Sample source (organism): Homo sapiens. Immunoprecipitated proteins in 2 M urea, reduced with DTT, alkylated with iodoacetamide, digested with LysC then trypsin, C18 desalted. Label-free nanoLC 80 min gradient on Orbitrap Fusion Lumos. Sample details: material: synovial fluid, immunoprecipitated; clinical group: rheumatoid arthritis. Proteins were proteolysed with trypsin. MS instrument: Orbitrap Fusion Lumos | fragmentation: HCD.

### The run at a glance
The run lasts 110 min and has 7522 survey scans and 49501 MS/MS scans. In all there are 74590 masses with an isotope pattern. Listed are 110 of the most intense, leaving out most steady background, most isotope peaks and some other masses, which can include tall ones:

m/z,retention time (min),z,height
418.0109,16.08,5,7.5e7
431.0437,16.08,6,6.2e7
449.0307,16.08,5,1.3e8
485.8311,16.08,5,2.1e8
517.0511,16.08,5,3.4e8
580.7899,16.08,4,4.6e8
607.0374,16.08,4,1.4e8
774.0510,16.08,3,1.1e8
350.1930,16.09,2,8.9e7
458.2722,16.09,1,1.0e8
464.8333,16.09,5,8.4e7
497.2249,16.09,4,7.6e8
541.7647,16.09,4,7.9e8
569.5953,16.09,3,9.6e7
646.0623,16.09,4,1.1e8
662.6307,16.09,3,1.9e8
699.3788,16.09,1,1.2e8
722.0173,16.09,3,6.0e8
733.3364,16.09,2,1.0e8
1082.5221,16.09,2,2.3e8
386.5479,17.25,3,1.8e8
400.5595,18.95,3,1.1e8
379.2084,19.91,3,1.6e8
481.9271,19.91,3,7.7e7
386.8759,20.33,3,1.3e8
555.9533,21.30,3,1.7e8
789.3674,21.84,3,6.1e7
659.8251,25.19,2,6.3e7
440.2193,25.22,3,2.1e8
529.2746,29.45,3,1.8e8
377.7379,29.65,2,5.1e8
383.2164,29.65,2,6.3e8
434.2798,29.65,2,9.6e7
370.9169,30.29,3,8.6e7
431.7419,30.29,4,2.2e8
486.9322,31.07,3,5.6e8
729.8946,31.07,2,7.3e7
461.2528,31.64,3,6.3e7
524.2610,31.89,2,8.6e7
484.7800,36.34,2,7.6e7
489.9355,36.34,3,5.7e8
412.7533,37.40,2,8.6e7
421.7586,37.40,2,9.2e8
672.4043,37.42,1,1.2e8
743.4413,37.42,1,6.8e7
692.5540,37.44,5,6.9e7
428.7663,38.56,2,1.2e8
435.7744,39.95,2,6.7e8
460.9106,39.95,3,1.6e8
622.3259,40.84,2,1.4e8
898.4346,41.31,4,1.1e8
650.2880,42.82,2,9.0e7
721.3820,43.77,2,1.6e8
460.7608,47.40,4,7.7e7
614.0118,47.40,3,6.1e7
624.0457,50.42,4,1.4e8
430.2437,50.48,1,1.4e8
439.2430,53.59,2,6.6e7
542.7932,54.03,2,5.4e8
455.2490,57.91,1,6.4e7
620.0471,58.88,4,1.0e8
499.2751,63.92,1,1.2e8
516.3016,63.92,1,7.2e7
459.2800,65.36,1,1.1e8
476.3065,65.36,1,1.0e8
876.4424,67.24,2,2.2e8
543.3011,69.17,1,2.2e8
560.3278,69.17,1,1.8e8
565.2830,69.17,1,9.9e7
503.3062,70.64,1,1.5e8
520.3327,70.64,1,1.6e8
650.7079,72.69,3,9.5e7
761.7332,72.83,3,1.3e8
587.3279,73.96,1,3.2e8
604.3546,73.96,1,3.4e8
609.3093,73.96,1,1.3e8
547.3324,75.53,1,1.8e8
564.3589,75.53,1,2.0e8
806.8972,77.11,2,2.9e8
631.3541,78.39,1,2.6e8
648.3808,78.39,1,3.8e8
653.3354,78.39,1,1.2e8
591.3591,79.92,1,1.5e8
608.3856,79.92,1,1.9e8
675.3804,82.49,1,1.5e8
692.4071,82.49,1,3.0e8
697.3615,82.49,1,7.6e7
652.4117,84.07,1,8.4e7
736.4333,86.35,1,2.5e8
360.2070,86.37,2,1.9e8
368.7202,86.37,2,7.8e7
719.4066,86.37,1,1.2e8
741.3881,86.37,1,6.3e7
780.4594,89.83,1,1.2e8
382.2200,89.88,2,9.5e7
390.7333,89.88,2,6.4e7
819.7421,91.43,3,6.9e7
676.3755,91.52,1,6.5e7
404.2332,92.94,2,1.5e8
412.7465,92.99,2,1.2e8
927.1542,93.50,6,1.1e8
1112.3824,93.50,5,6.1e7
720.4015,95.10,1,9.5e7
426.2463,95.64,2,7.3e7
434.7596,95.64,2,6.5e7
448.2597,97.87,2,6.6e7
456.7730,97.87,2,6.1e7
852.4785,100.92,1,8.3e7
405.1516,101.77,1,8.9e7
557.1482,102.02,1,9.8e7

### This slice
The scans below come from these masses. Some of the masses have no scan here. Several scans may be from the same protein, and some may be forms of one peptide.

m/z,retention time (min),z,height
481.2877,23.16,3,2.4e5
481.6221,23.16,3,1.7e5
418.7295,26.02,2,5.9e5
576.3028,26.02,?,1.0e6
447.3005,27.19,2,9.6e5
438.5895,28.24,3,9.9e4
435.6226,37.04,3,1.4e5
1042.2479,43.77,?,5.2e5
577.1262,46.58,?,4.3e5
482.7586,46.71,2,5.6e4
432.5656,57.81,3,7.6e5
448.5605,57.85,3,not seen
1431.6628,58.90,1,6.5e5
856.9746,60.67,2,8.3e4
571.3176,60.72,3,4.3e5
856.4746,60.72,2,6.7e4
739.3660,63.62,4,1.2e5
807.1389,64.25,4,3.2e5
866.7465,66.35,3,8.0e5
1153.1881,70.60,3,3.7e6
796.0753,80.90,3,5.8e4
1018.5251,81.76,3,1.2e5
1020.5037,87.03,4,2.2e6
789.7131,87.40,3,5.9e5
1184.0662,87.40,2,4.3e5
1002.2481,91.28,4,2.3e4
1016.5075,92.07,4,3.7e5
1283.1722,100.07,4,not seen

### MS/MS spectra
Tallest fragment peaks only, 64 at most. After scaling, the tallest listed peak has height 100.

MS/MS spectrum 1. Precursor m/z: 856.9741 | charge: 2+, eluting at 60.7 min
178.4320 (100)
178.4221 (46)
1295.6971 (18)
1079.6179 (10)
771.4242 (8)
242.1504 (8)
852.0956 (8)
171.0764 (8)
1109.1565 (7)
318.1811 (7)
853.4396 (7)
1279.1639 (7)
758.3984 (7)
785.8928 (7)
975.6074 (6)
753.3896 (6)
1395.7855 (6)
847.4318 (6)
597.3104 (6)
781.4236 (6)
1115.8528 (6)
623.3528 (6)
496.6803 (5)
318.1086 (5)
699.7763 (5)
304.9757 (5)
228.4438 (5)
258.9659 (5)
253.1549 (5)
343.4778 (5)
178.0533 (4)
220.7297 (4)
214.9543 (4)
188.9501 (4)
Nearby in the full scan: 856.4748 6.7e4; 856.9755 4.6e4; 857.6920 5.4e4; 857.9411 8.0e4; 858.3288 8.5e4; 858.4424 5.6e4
Ions assigned: 781.4236: y7; 1079.6179: y10; 1295.6971: y12; 771.4242: y14++; 318.1811: b3
Proposed sequence: AVFVSEGKILTTGFSR selected as M+1 (0.90)
Source protein: Coronin-1A (CORO1A, P31146)

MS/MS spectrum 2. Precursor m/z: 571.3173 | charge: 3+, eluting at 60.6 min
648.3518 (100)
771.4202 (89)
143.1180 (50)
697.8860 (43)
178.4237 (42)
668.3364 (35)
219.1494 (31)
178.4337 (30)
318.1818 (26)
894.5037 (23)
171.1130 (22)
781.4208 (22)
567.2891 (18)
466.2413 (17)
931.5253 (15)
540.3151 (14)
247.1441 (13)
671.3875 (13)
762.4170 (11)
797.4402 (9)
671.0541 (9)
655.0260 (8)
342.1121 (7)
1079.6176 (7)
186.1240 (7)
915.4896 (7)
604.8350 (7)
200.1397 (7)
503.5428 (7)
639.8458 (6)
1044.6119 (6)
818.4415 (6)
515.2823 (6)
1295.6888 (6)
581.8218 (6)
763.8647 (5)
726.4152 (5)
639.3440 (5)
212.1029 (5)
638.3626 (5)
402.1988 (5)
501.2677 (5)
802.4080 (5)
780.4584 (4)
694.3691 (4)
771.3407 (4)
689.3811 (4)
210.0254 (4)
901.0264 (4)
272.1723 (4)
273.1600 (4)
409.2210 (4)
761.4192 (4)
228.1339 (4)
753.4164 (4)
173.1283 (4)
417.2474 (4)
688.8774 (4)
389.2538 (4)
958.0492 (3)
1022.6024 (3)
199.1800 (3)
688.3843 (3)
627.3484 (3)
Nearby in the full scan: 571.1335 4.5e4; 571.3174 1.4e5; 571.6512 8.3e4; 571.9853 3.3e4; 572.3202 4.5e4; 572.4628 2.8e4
Ions assigned: 409.2210: y3; 466.2413: y4; 567.2891: y5; 668.3364: y6; 781.4208: y7; 894.5037: y8; 1022.6024: y9; 1079.6176: y10; 540.3151: y10++; 604.8350: y11++; 1295.6888: y12; 648.3518: y12++; 697.8860: y13++; 771.4202: y14++; 171.1130: b2; 318.1818: b3; 417.2474: b4; 818.4415: b8; 931.5253: b9; 1044.6119: b10; 639.3440: y12-H2O++; 688.8774: y13-H2O++; 762.4170: y14-H2O++; 143.1180: a2; 389.2538: a4; 186.1240: int. GK; 219.1494: int. VF-CO; 247.1441: int. VF; 402.1988: int. SEGK; 639.8458: y12-H2O++ M+1; 689.3811: y13-H2O++ M+1
Proposed sequence: AVFVSEGKILTTGFSR (0.99)
Source protein: Coronin-1A (CORO1A, P31146)

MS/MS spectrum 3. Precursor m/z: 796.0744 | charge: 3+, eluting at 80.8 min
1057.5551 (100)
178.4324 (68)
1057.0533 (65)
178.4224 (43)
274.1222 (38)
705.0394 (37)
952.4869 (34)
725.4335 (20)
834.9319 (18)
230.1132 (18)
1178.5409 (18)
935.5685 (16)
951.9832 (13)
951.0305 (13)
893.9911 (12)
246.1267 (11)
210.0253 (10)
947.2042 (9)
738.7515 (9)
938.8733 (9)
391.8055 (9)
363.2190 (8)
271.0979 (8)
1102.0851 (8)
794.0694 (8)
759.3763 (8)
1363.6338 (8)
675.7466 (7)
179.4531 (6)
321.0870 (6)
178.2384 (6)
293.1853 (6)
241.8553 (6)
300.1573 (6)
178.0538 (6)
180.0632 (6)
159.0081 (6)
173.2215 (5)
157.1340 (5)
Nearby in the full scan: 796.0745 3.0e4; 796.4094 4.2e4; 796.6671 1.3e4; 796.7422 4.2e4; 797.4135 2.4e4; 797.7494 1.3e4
Ions assigned: 725.4335: y6; 363.2190: y6++; 935.5685: y8; 834.9319: y15++; 951.9832: y17++; 1057.0533: y19++; 705.0394: y19+++; 274.1222: b2; 246.1267: a2; 1057.5551: y19++ M+1
Proposed sequence: LC[+57.0215]PLSFGEGVEFDPLPPKEVR (0.90)
Source protein: Refilin-B (RFLNB, Q8N5W9)

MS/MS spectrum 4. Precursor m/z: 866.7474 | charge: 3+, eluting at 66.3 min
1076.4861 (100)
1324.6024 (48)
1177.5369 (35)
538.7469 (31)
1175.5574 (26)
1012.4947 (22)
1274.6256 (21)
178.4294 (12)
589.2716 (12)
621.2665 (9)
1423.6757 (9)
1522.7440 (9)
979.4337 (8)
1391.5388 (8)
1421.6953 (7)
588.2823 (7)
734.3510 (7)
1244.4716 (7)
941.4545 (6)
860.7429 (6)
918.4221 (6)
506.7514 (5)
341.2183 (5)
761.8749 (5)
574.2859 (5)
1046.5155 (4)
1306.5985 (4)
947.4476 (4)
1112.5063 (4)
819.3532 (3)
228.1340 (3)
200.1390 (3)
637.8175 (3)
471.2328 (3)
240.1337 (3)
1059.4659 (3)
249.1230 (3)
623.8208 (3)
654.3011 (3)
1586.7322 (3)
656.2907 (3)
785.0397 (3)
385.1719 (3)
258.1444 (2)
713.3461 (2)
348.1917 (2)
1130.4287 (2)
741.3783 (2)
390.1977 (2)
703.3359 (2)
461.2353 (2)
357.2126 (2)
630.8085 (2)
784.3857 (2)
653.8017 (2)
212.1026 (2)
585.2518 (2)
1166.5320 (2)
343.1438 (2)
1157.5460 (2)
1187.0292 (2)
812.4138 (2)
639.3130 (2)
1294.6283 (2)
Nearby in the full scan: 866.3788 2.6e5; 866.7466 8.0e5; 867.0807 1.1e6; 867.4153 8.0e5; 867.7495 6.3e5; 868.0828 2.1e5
Ions assigned: 390.1977: y4; 461.2353: y5; 621.2665: y6; 734.3510: y7; 979.4337: y9; 1076.4861: y10; 538.7469: y10++; 1177.5369: y11; 589.2716: y11++; 1324.6024: y12; 1423.6757: y13; 1586.7322: y14; 357.2126: b3; 741.3783: b7; 812.4138: b8; 941.4545: b9; 471.2328: b9++; 1012.4947: b10; 506.7514: b10++; 1175.5574: b11; 588.2823: b11++; 1274.6256: b12; 637.8175: b12++; 1421.6953: b13; 1522.7440: b14; 761.8749: b14++; 258.1444: y2-H2O; 1059.4659: y10-NH3; 1306.5985: y12-H2O; 653.8017: y12-H2O++; 703.3359: y13-H2O++; 1112.5063: y21-H2O++; 1157.5460: b11-H2O; 860.7429: prec-H2O+++; 212.1026: int. PN; 249.1230: int. FT; 343.1438: int. PNM; 348.1917: int. VFT; 385.1719: int. PTAD; 585.2518: int. PTADAE; 654.3011: y12-H2O++ M+1
Proposed sequence: VEKPTADAEAYVFTPNMIC[+57.0215]AGGEK (0.99)
Source protein: Complement C1s subcomponent (C1S, P09871)

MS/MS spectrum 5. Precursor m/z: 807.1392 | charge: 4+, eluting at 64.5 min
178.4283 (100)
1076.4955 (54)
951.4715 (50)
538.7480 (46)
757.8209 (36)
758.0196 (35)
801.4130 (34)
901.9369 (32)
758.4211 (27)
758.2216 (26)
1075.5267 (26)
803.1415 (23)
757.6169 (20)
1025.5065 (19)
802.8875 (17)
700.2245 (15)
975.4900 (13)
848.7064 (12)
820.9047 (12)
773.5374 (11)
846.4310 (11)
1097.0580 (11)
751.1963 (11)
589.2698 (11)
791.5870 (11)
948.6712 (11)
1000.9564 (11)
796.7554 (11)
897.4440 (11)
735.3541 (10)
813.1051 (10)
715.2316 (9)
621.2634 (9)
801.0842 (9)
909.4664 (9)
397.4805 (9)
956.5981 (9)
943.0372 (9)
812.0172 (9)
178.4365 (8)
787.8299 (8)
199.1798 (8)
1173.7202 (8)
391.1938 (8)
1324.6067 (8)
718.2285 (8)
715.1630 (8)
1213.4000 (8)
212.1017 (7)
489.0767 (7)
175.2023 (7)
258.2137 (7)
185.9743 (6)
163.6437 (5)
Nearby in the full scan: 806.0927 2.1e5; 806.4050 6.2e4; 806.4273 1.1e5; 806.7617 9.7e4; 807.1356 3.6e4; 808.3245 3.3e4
Ions assigned: 621.2634: y6; 1076.4955: y10; 538.7480: y10++; 589.2698: y11++; 1324.6067: y12; 901.9369: b16++; 951.4715: b17++; 1075.5267: b19++; 802.8875: prec-NH3++++; 803.1415: prec-NH3++++ M+1
Proposed sequence: C[+39.9949]KEVKVEKPTADAEAYVFTPNMIC[+57.0215]AGGEK (0.30)
Source protein: Complement C1s subcomponent (C1S, P09871), if the peptide is right

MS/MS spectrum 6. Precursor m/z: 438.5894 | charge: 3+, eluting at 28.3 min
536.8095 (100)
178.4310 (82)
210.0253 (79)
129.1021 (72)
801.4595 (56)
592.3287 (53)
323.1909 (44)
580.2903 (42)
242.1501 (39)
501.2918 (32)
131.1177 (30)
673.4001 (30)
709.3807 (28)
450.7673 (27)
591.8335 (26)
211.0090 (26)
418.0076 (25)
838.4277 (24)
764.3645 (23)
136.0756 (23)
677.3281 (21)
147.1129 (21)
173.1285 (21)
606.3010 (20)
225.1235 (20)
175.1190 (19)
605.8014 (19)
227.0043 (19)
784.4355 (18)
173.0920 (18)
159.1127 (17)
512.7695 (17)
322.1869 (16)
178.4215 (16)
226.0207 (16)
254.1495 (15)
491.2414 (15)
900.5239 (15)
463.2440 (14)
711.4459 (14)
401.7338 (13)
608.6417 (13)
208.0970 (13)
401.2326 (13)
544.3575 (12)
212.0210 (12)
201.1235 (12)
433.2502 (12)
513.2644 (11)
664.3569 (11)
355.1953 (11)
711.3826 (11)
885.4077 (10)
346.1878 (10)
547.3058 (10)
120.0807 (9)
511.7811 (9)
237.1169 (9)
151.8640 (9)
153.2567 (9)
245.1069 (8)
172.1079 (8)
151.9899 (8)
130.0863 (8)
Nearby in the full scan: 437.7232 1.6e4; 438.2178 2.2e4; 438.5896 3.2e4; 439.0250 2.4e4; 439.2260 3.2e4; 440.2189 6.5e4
Ions assigned: 175.1190: y1; 544.3575: y4; 673.4001: y5; 801.4595: y6; 401.2326: y6++; 900.5239: y7; 450.7673: y7++; 501.2918: y8++; 536.8095: y9++; 242.1501: b2; 784.4355: y6-NH3; 591.8335: y10-H2O++; 592.3287: y10-NH3++; 225.1235: b2-NH3; 401.7338: y6++ M+1
Proposed sequence: LQATVQELQKR (0.99)
Source protein: Coronin-1A (CORO1A, P31146)

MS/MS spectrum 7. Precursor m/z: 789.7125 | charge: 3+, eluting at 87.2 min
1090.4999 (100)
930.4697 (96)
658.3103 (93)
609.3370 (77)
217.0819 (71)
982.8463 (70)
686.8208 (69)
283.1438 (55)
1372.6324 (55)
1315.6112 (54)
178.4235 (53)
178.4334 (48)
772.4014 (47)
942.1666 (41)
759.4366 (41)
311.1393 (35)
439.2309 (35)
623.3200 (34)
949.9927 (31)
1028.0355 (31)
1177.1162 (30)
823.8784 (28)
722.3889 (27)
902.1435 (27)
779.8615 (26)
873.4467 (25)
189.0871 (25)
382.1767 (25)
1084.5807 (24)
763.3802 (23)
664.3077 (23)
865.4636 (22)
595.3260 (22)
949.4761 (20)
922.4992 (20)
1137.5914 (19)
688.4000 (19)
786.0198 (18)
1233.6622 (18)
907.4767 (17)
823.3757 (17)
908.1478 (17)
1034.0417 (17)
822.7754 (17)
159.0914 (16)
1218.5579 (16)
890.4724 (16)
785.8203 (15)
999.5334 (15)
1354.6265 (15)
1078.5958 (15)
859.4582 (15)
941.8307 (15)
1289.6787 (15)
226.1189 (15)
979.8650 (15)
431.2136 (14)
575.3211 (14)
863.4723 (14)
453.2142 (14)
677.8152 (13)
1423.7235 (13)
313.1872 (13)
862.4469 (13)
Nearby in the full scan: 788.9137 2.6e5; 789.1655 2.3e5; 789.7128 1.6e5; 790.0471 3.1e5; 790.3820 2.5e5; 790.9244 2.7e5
Ions assigned: 439.2309: y3; 609.3370: y5; 772.4014: y6; 873.4467: y7; 930.4697: y8; 1090.4999: y9; 1218.5579: y10; 1315.6112: y11; 658.3103: y11++; 1372.6324: y12; 686.8208: y12++; 779.8615: y13++; 823.3757: y14++; 311.1393: b2; 382.1767: b3; 453.2142: b4; 623.3200: b6; 722.3889: b7; 1354.6265: y12-H2O; 677.8152: y12-H2O++; 283.1438: a2; 595.3260: a6; 226.1189: int. PQ; 313.1872: int. AAGL; 159.0914: imm W; 823.8784: y14++ M+1
Proposed sequence: FYAAGLVSWGPQC[+57.0215]GTYGLYTR (0.99)
Source protein: Complement C1s subcomponent (C1S, P09871)
Probably mixed in: SELTQQLNALFQDKLGEVNTYAGDLQKK (4+, m/z 788.66): 217.0819: b2; 431.2136: b4; 688.4000: y6; 759.4366: y7; 922.4992: y8; 1137.5914: y10

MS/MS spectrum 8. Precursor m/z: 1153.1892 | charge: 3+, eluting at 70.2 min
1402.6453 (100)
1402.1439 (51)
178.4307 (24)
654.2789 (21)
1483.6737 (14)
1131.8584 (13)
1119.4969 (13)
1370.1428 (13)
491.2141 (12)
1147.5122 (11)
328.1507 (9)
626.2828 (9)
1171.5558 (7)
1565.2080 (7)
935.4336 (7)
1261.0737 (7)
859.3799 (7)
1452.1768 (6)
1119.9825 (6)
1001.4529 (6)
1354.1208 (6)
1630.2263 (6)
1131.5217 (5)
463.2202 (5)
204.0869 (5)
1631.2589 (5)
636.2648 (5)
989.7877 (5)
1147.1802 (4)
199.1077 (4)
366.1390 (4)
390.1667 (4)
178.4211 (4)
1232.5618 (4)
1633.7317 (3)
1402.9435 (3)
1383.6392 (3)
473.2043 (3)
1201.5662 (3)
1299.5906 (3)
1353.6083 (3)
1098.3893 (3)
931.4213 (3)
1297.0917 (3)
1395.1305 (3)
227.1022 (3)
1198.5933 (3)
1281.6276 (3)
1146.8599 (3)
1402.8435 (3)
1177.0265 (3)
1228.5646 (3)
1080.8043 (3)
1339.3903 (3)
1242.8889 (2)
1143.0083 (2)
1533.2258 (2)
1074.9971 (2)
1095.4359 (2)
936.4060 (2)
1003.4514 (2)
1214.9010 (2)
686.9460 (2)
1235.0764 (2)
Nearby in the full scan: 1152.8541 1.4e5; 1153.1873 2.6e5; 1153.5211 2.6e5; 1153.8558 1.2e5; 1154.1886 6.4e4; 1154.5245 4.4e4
Ions assigned: no assignments
Proposed sequence: unknown
Some peaks fit a peptide that may have been co-isolated: TPEYYPNAGLIM[+15.9949]NYC[+57.0215]RNPDAVAAPYC[+57.0215]YTR (3+, m/z 1152.85): 199.1077: b2; 328.1507: b3; 491.2141: b4; 654.2789: b5; 859.3799: y6; 936.4060: b8; 1001.4529: y8; 1171.5558: y10; 1383.6392: y12

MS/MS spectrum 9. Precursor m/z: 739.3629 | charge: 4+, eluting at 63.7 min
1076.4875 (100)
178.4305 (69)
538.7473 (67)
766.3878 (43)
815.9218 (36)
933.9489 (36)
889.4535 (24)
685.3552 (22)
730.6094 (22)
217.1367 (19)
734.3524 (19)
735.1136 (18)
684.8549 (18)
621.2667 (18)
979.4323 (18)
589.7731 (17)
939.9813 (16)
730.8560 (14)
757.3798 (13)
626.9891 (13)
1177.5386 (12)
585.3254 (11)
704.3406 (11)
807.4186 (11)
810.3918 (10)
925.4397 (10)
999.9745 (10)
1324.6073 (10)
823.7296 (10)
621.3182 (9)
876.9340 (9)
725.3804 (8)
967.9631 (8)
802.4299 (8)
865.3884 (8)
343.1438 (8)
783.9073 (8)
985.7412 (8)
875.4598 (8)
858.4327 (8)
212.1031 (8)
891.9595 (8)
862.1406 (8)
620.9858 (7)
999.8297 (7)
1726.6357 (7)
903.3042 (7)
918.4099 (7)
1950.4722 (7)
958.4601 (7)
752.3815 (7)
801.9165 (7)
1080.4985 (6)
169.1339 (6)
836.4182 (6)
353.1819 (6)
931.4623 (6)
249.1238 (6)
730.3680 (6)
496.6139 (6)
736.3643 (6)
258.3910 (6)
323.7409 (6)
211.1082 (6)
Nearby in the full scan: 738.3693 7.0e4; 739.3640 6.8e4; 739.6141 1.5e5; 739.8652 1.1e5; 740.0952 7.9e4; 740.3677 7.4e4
Against scan 4, the neutral mass is about 356.20 Da heavier. The peaks in common include scan 4's y6, y7, y9, y10, y10++, y11 and y12. Moved by the same mass, divided by the ion's charge: that scan's b10++ to 684.8549 (b13++ here), b11++ to 766.3878 (b14++ here), b12++ to 815.9218 (b15++ here), b14++ to 939.9813 (b17++ here).
Ions assigned: 621.2667: y6; 734.3524: y7; 865.3884: y8; 979.4323: y9; 1076.4875: y10; 538.7473: y10++; 1177.5386: y11; 1324.6073: y12; 585.3254: b5; 684.8549: b13++; 766.3878: b14++; 815.9218: b15++; 889.4535: b16++; 939.9813: b17++; 626.9891: b17+++; 211.1082: b2-H2O; 757.3798: b14-H2O++; 931.4623: b17-NH3++; 735.1136: prec-NH3++++; 212.1031: int. PN; 249.1238: int. FT; 343.1438: int. PNM; 685.3552: b13++ M+1
Proposed sequence: EVKVEKPTADAEAYVFTPNMIC[+57.0215]AGGEK (0.90)
Source protein: Complement C1s subcomponent (C1S, P09871)

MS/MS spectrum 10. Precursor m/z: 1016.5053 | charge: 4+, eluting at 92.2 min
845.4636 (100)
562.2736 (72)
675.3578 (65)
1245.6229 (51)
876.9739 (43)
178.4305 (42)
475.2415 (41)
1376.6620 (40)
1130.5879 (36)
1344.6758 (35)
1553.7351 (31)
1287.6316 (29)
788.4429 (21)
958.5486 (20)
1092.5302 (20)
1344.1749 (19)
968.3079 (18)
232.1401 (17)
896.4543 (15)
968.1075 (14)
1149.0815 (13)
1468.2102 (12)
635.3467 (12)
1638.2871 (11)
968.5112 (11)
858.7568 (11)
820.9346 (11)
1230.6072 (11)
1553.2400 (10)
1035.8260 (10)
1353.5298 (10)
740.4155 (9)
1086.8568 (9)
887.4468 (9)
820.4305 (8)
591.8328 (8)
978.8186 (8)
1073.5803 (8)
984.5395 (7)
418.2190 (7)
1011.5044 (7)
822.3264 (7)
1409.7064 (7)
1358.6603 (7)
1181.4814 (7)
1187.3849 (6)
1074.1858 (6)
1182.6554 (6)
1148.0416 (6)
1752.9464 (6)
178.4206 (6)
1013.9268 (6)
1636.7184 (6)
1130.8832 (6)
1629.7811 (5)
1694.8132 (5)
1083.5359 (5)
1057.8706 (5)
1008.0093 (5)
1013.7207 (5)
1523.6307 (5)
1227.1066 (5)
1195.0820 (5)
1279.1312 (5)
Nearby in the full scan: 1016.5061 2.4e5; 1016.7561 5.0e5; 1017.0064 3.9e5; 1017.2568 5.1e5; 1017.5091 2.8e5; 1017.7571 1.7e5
Ions assigned: 232.1401: y2; 418.2190: y3; 475.2415: y4; 562.2736: y5; 675.3578: y6; 788.4429: y7; 845.4636: y8; 958.5486: y9; 1073.5803: y10; 1130.5879: y11; 1245.6229: y12; 1376.6620: y13; 1182.6554: b11; 591.8328: b11++; 635.3467: b12++; 740.4155: b14++; 820.4305: b15++; 1752.9464: b16; 876.9739: b16++; 1149.0815: b22++; 1230.6072: b23++; 1287.6316: b24++; 858.7568: b24+++; 1344.1749: b25++; 896.4543: b25+++; 1409.7064: b26++; 1553.2400: b29++; 1035.8260: b29+++; 1638.2871: b31++; 1092.5302: b31+++; 1358.6603: y13-H2O; 1279.1312: b24-NH3++; 1629.7811: b31-NH3++; 820.9346: b15++ M+1; 1344.6758: b25++ M+1; 1553.7351: b29++ M+1
Proposed sequence: LKDPVKM[+15.9949]GPTVSPIC[+57.0215]LPGTSSDYNLMDGDLGLISGWGR (0.99)
Source protein: Complement C1s subcomponent (C1S, P09871)

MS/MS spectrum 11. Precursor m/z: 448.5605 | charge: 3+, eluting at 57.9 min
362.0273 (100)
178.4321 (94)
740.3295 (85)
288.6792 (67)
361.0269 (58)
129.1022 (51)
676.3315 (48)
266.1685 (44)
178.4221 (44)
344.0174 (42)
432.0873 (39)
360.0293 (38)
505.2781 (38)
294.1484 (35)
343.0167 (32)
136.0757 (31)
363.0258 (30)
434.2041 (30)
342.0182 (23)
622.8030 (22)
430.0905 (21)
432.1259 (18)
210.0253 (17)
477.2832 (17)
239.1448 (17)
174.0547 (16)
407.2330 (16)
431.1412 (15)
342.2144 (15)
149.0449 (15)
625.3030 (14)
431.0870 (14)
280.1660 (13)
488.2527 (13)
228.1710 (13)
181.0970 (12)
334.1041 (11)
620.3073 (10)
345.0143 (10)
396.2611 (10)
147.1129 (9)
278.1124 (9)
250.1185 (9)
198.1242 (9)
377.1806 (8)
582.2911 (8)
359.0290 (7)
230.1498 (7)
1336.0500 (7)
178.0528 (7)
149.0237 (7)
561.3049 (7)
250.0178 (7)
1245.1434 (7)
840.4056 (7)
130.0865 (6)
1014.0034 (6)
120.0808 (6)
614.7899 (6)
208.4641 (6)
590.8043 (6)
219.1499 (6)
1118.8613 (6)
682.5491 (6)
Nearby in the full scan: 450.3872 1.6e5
Ions assigned: 147.1129: y1; 294.1484: y2; 407.2330: y3; 625.3030: y4; 740.3295: y5; 622.8030: y9++; 228.1710: b2; 342.2144: b3; 505.2781: b4; 129.1022: y1-H2O; 130.0865: y1-NH3; 230.1498: y2-CH4SO; 561.3049: y4-CH4SO; 676.3315: y5-CH4SO; 590.8043: y9-CH4SO++; 488.2527: b4-NH3; 477.2832: a4; 377.1806: int. NYV; 136.0757: imm Y
Proposed sequence: VKNYVDW[+31.9898]IM[+15.9949]K (0.90)
Source protein: Complement C1s subcomponent (C1S, P09871)

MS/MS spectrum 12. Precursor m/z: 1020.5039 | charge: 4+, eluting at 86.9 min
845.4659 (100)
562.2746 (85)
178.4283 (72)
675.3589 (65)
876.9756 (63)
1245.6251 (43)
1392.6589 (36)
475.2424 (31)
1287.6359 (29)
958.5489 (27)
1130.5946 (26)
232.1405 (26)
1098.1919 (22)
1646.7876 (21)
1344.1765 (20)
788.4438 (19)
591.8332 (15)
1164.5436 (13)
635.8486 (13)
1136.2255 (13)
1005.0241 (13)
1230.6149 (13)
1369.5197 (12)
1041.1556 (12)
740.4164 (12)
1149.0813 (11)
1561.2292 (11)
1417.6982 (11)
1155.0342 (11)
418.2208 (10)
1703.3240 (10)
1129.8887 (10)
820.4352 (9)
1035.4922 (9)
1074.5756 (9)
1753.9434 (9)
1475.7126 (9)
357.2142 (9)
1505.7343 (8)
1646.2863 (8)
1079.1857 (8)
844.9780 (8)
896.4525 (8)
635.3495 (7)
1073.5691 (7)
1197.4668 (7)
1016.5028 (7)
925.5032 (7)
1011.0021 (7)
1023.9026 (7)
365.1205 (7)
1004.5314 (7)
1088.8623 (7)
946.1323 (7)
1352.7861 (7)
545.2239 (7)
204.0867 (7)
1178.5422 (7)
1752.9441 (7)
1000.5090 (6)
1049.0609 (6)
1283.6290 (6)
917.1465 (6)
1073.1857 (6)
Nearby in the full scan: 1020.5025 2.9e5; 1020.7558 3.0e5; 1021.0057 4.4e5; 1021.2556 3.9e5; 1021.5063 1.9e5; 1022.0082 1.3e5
Relative to scan 10, this peptide measures about 15.99 Da heavier. Recurring here: scan 10's y5, y6, y7, y8, y9, y10, y11 and y12. Shifted by that mass, divided by the ion's charge: scan 10's b26++ to 1417.6982, b29++ to 1561.2292, b29+++ to 1041.1556, b31++ to 1646.2863, y13 to 1392.6589.
Ions assigned: 232.1405: y2; 418.2208: y3; 475.2424: y4; 562.2746: y5; 675.3589: y6; 788.4438: y7; 845.4659: y8; 958.5489: y9; 1073.5691: y10; 1130.5946: y11; 1245.6251: y12; 1392.6589: y13; 1505.7343: y14; 357.2142: b3; 591.8332: b11++; 635.3495: b12++; 740.4164: b14++; 820.4352: b15++; 1752.9441: b16; 876.9756: b16++; 925.5032: b17++; 1004.5314: b19++; 1149.0813: b22++; 1230.6149: b23++; 1287.6359: b24++; 1344.1765: b25++; 896.4525: b25+++; 1417.6982: b26++; 1561.2292: b29++; 1041.1556: b29+++; 1646.2863: b31++; 1155.0342: y22-H2O++; 545.2239: int. PGTSSD; 1005.0241: b19++ M+1; 1074.5756: y10 M+1; 1646.7876: b31++ M+1; 1753.9434: b16 M+1
Proposed sequence: LKDPVKM[+15.9949]GPTVSPIC[+57.0215]LPGTSSDYNLM[+15.9949]DGDLGLISGWGR (0.99)
Source protein: Complement C1s subcomponent (C1S, P09871)

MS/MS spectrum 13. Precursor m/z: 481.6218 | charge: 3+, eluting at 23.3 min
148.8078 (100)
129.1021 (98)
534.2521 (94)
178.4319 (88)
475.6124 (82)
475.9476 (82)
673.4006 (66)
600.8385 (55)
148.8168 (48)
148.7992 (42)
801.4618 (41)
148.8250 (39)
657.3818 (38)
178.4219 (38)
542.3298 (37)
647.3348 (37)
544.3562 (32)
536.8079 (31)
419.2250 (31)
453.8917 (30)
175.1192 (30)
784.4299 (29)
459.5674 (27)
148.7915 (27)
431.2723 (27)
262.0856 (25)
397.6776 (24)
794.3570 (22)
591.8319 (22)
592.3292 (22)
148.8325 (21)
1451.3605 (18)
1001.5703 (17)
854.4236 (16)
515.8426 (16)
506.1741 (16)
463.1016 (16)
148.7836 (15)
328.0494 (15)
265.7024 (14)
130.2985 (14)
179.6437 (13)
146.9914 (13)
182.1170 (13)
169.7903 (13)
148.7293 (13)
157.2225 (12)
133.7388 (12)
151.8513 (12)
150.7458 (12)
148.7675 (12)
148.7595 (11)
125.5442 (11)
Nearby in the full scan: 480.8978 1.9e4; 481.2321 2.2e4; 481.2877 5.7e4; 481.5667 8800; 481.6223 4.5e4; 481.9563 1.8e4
Ions assigned: 175.1192: y1; 431.2723: y3; 544.3562: y4; 673.4006: y5; 801.4618: y6; 1001.5703: y8; 536.8079: y9++; 600.8385: y10++; 657.3818: y11++; 542.3298: b5; 784.4299: y6-NH3; 591.8319: y10-H2O++; 592.3292: y10-NH3++; 475.6124: prec-NH3+++; 475.9476: prec-NH3+++ M+1
Proposed sequence: KLQATVQELQKR selected as M+1 (0.99)
Source protein: Coronin-1A (CORO1A, P31146)

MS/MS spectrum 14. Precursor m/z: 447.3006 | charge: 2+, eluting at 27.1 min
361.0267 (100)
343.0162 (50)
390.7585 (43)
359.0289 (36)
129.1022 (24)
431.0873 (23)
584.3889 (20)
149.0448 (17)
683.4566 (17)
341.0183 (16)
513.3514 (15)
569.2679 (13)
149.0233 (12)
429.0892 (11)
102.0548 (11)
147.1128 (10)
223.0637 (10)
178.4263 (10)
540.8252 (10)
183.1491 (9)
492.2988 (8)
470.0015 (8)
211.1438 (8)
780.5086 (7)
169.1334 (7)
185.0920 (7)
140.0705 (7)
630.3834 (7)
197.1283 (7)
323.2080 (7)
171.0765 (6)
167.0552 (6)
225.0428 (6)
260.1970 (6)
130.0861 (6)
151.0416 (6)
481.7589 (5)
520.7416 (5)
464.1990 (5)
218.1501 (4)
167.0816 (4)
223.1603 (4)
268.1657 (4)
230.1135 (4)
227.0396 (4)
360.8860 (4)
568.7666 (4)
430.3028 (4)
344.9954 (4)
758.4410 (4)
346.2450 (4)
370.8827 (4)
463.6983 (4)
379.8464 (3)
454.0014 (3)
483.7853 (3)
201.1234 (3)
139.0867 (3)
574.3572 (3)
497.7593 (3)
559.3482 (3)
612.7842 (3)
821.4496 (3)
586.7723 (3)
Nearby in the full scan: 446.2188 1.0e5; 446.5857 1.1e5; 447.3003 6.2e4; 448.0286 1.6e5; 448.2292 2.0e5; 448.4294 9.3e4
Ions assigned: 147.1128: y1; 513.3514: y4; 584.3889: y5; 683.4566: y6; 780.5086: y7; 390.7585: y7++; 211.1438: b2; 129.1022: y1-H2O; 130.0861: y1-NH3; 183.1491: a2; 268.1657: int. PVA
Proposed sequence: LPVAPLRK (0.99)
Source protein: Complement C1s subcomponent (C1S, P09871)

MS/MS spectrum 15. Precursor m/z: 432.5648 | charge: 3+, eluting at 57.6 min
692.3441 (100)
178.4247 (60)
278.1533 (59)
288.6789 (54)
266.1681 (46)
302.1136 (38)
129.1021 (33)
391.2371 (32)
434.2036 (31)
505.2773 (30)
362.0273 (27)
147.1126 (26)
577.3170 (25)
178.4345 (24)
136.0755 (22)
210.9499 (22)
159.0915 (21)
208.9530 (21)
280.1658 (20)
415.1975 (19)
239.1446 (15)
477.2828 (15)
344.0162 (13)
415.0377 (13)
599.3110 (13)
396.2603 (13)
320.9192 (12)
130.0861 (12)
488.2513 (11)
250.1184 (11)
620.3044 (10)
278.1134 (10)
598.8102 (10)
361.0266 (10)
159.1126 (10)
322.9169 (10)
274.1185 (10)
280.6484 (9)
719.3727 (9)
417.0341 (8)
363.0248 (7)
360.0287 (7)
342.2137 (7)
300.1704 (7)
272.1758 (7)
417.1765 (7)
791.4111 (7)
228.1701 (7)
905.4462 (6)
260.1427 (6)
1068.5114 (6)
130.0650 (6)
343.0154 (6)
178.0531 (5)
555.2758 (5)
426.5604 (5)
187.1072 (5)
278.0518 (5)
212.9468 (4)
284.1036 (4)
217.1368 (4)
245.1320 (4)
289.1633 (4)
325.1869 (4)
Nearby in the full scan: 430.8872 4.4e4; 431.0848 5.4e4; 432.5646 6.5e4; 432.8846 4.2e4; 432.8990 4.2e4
Relative to scan 11, this peptide measures about 47.99 Da lighter. Shared peaks include scan 11's b2, b3, b4 and y1. Shifted by that mass, divided by the ion's charge: scan 11's y4 to 577.3170, y5 to 692.3441, y9++ to 598.8102.
Ions assigned: 147.1126: y1; 278.1533: y2; 391.2371: y3; 577.3170: y4; 289.1633: y4++; 692.3441: y5; 791.4111: y6; 1068.5114: y8; 598.8102: y9++; 228.1701: b2; 342.2137: b3; 505.2773: b4; 719.3727: b6; 905.4462: b7; 129.1021: y1-H2O; 130.0861: y1-NH3; 260.1427: y2-H2O; 280.6484: y4-NH3++; 325.1869: b3-NH3; 488.2513: b4-NH3; 477.2828: a4; 426.5604: prec-H2O+++; 415.1975: int. DWI; 136.0755: imm Y; 159.0915: imm W; 599.3110: y9++ M+1
Proposed sequence: VKNYVDWIMK (0.99)
Source protein: Complement C1s subcomponent (C1S, P09871)

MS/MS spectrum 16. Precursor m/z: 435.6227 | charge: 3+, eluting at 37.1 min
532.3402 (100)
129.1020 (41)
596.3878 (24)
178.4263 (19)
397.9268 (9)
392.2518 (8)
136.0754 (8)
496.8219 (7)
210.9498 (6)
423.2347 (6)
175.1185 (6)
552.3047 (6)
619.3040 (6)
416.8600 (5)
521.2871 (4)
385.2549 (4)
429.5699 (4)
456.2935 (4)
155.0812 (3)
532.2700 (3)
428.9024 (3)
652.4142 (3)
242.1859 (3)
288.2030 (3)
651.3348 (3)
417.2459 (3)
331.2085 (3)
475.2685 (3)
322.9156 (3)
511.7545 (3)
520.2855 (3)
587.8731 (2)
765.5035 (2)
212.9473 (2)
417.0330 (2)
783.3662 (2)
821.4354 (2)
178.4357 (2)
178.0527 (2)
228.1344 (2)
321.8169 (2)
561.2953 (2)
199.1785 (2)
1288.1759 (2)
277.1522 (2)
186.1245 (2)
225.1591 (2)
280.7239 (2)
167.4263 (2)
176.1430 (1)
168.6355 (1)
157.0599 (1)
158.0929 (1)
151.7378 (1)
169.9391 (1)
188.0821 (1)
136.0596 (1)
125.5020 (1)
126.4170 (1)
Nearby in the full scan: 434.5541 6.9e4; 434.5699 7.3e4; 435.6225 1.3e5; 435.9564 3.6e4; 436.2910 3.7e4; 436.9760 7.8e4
Ions assigned: 175.1185: y1; 288.2030: y2; 385.2549: y3; 456.2935: y4; 652.4142: y6; 765.5035: y7; 496.8219: y9++; 532.3402: y10++; 596.3878: y11++; 397.9268: y11+++; 242.1859: b2; 158.0929: y1-NH3; 587.8731: y11-NH3++; 225.1591: b2-NH3
Proposed sequence: LKAARLPVAPLR (0.99)
Source protein: Complement C1s subcomponent (C1S, P09871)
Probably mixed in: THLAPYSDELR (3+, m/z 434.55): 417.2459: y3; 423.2347: b4; 520.2855: b5; 532.2700: y4; 619.3040: y5

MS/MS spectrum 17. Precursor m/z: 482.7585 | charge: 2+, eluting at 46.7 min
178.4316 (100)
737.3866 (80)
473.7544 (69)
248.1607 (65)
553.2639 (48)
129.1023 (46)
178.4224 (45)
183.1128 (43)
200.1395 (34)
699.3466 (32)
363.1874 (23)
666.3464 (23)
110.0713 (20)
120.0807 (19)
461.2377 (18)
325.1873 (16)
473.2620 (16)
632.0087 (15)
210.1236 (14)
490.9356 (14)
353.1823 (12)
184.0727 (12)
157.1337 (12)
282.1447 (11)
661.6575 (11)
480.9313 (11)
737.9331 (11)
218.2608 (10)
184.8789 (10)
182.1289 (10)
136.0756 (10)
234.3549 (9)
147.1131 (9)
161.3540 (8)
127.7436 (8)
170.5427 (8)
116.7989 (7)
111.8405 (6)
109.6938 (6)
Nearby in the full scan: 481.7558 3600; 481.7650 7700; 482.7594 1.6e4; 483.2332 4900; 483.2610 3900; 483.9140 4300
Ions assigned: 147.1131: y1; 248.1607: y2; 363.1874: y3; 553.2639: y4; 666.3464: y5; 737.3866: y6; 129.1023: y1-H2O; 210.1236: b2-H2O; 282.1447: b3-NH3; 699.3466: b6-H2O; 200.1395: a2; 473.7544: prec-H2O++
Proposed sequence: QVALW[+3.9949]DTK (0.90)
Source protein: Coronin-1A (CORO1A, P31146)

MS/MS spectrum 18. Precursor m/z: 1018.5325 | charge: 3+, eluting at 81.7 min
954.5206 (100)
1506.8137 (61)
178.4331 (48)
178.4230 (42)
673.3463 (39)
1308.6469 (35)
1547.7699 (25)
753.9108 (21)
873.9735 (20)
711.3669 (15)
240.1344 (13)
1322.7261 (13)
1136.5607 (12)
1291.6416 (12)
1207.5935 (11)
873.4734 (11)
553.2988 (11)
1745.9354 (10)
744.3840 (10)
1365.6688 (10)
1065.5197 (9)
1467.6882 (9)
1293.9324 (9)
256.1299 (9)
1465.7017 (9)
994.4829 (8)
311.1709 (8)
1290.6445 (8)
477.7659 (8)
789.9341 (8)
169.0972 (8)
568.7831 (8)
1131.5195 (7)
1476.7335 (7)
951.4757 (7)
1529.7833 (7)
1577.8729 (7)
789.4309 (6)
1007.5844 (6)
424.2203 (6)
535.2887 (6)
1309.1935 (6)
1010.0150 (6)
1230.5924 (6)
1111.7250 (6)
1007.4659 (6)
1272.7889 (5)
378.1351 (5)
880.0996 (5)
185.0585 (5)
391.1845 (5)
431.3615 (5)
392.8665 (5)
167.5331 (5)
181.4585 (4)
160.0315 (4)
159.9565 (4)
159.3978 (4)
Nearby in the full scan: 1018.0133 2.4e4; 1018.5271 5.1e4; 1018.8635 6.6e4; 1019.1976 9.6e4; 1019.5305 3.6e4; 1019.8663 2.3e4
Ions assigned: 673.3463: y6; 744.3840: y7; 954.5206: y9; 477.7659: y9++; 1322.7261: y13; 1506.8137: y15; 753.9108: y15++; 789.4309: y16++; 1745.9354: y18; 873.4734: y18++; 311.1709: b4; 711.3669: b8; 994.4829: b11; 1065.5197: b12; 1136.5607: b13; 1207.5935: b14; 1308.6469: b15; 1476.7335: b17; 1547.7699: b18; 1290.6445: b15-H2O; 169.0972: int. AP; 240.1344: int. AAP; 256.1299: int. PGT; 424.2203: int. PAAPS; 553.2988: int. PSPASL; 789.9341: y16++ M+1; 873.9735: y18++ M+1; 1291.6416: b15-H2O M+1
Proposed sequence: AAAPGTLEPDAAAATPAAPSPASLPLAPGC[+57.0215]ALR (0.90)
Source protein: Refilin-B (RFLNB, Q8N5W9)

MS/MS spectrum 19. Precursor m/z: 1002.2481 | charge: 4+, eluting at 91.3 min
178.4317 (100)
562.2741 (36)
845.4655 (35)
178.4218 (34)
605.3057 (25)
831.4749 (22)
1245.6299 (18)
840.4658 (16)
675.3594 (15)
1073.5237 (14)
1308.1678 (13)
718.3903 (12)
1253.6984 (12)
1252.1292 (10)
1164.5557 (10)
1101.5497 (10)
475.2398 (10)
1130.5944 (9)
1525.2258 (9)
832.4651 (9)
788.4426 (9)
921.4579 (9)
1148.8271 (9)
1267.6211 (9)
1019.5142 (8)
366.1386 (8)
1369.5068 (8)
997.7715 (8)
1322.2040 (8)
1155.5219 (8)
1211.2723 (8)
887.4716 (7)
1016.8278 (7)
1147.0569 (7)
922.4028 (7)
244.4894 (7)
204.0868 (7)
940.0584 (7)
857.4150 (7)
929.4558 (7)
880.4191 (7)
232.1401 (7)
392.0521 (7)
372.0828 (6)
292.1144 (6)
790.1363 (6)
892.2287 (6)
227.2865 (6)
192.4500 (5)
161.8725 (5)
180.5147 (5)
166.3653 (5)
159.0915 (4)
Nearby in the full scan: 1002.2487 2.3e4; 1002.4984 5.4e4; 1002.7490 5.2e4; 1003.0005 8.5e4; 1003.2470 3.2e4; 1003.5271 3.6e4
Relative to scan 10, the neutral mass is about 57.03 Da lighter. The peaks in common include that scan's y2, y4, y5, y6, y7, y8, y11 and y12. Shifted by that mass, divided by the ion's charge: scan 10's b29+++ to 1016.8278, b31+++ to 1073.5237.
Ions assigned: 232.1401: y2; 475.2398: y4; 562.2741: y5; 675.3594: y6; 788.4426: y7; 845.4655: y8; 1130.5944: y11; 1245.6299: y12; 1253.6984: b12; 840.4658: b16++; 1016.8278: b29+++; 1073.5237: b31+++; 1155.5219: y22-NH3++; 159.0915: imm W
Proposed sequence: LKDPVKMGPTVSPICLPGTSSDYNLM[+15.9949]DGDLGLISGWGR (0.65) / LKDPVKMGPTVSPICLP[+15.9949]GTSSDYNLMDGDLGLISGWGR (0.20)
The doubt is over which residue is modified.
Source protein: Complement C1s subcomponent (C1S, P09871)

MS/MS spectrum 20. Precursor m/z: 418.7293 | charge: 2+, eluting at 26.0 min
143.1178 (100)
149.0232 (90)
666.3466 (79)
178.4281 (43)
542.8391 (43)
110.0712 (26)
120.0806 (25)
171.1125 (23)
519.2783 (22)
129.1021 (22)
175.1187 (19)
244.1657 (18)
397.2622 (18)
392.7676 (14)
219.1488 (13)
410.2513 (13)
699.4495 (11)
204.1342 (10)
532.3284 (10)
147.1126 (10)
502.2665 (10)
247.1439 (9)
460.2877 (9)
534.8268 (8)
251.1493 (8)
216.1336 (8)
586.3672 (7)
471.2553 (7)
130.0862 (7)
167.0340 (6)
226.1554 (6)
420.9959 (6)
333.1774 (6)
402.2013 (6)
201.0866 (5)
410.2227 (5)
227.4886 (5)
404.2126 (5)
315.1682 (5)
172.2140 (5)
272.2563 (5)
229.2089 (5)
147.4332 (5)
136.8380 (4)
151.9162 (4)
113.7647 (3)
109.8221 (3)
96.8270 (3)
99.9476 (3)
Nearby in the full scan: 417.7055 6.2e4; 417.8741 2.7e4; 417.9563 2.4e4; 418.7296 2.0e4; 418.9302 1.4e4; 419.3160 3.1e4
Compared with scan 2, the neutral mass is about 875.49 Da lighter. Recurring here: that scan's b2. Shifted by that mass: that scan's y9 to 147.1126 (y1 here), y10 to 204.1342 (y2 here).
Ions assigned: 147.1126: y1; 204.1342: y2; 333.1774: y3; 519.2783: y5; 666.3466: y6; 171.1125: b2; 129.1021: y1-H2O; 130.0862: y1-NH3; 315.1682: y3-H2O; 402.2013: y4-H2O; 143.1178: a2; 120.0806: imm F
Proposed sequence: AVFVSEGK (0.95)
Source protein: Coronin-1A (CORO1A, P31146)

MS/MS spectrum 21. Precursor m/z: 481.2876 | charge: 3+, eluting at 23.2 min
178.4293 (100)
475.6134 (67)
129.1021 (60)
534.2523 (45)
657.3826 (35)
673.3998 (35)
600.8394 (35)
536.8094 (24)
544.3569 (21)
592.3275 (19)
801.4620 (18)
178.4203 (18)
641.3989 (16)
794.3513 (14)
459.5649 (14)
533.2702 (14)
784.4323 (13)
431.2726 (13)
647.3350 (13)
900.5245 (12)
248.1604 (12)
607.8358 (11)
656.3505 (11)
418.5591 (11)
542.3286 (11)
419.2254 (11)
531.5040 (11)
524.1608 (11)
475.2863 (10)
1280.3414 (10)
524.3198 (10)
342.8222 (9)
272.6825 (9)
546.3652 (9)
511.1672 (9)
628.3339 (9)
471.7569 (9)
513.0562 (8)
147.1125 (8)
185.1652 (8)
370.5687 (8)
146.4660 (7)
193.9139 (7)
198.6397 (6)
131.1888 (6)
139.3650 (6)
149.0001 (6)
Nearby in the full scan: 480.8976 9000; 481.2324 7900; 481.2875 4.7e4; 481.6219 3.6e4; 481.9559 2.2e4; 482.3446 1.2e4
Relative to scan 6, the neutral mass is about 128.09 Da heavier. The peaks in common include that scan's y4, y5, y6, y7 and y9++.
Ions assigned: 431.2726: y3; 544.3569: y4; 272.6825: y4++; 673.3998: y5; 801.4620: y6; 900.5245: y7; 536.8094: y9++; 600.8394: y10++; 657.3826: y11++; 542.3286: b5; 641.3989: b6; 784.4323: y6-NH3; 592.3275: y10-NH3++; 524.3198: b5-H2O; 475.2863: prec-H2O+++; 475.6134: prec-NH3+++
Proposed sequence: KLQATVQELQKR (0.99)
Source protein: Coronin-1A (CORO1A, P31146)

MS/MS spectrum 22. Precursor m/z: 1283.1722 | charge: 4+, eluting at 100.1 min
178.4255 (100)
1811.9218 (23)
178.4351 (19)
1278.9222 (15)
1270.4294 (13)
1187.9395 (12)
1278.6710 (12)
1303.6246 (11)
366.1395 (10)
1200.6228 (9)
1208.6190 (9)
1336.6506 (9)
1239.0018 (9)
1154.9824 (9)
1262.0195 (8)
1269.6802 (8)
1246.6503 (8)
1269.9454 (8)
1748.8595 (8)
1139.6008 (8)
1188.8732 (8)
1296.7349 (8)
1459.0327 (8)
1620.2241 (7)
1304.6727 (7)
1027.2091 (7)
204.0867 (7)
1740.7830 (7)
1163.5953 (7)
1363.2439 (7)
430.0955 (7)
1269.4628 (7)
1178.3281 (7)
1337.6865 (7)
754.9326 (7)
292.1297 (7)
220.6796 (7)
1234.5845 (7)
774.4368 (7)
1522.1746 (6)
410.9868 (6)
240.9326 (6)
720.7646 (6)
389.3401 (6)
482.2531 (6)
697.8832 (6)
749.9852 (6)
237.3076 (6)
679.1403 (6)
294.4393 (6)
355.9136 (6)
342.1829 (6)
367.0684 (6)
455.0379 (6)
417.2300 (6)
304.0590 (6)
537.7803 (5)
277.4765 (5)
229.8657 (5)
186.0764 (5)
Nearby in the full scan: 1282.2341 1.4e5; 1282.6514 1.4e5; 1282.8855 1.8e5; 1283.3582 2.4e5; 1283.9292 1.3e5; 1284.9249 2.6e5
Ions assigned: no assignments
Proposed sequence: none found

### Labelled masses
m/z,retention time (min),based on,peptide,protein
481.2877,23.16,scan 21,KLQATVQELQKR,CORO1A
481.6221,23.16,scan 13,KLQATVQELQKR selected as M+1,CORO1A
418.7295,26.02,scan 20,AVFVSEGK,CORO1A
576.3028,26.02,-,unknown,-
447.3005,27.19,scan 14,LPVAPLRK,C1S
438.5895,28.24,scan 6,LQATVQELQKR,CORO1A
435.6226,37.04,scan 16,LKAARLPVAPLR,C1S
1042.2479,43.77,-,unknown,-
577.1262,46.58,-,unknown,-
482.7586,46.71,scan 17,QVALW[+3.9949]DTK,CORO1A
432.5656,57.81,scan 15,VKNYVDWIMK,C1S
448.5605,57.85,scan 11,VKNYVDW[+31.9898]IM[+15.9949]K,C1S
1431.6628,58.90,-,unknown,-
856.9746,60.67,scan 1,AVFVSEGKILTTGFSR selected as M+1,CORO1A
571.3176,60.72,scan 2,AVFVSEGKILTTGFSR,CORO1A
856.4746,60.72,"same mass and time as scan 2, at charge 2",AVFVSEGKILTTGFSR,CORO1A
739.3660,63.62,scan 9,EVKVEKPTADAEAYVFTPNMIC[+57.0215]AGGEK,C1S
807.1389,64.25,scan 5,C[+39.9949]KEVKVEKPTADAEAYVFTPNMIC[+57.0215]AGGEK (only a guess),"C1S, if the peptide is right"
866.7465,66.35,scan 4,VEKPTADAEAYVFTPNMIC[+57.0215]AGGEK,C1S
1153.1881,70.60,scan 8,unknown,-
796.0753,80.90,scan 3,LC[+57.0215]PLSFGEGVEFDPLPPKEVR,RFLNB
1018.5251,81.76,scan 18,AAAPGTLEPDAAAATPAAPSPASLPLAPGC[+57.0215]ALR,RFLNB
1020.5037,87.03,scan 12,LKDPVKM[+15.9949]GPTVSPIC[+57.0215]LPGTSSDYNLM[+15.9949]DGDLGLISGWGR,C1S
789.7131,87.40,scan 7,FYAAGLVSWGPQC[+57.0215]GTYGLYTR,C1S
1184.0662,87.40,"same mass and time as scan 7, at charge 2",FYAAGLVSWGPQC[+57.0215]GTYGLYTR,C1S
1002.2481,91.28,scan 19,LKDPVKMGPTVSPICLPGTSSDYNLM[+15.9949]DGDLGLISGWGR (site uncertain),C1S
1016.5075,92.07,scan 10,LKDPVKM[+15.9949]GPTVSPIC[+57.0215]LPGTSSDYNLMDGDLGLISGWGR,C1S
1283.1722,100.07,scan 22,unknown,-

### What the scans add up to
- Scans 1, 2, 6, 13, 17, 20 and 21: 5 peptides of Coronin-1A (CORO1A, P31146). These scans cover residues 226-241, 246-253 and 439-450 of its 461 residues.
- Scans 3 and 18: 2 peptides of Refilin-B (RFLNB, Q8N5W9). These scans cover residues 52-105 of its 214 residues.
- Scans 4, 7, 9, 10, 11, 12, 14, 15, 16 and 19: 7 peptides of Complement C1s subcomponent (C1S, P09871). These scans cover residues 535-572, 582-594, 597-623 and 647-677 of its 688 residues. Scan 5 may belong here too.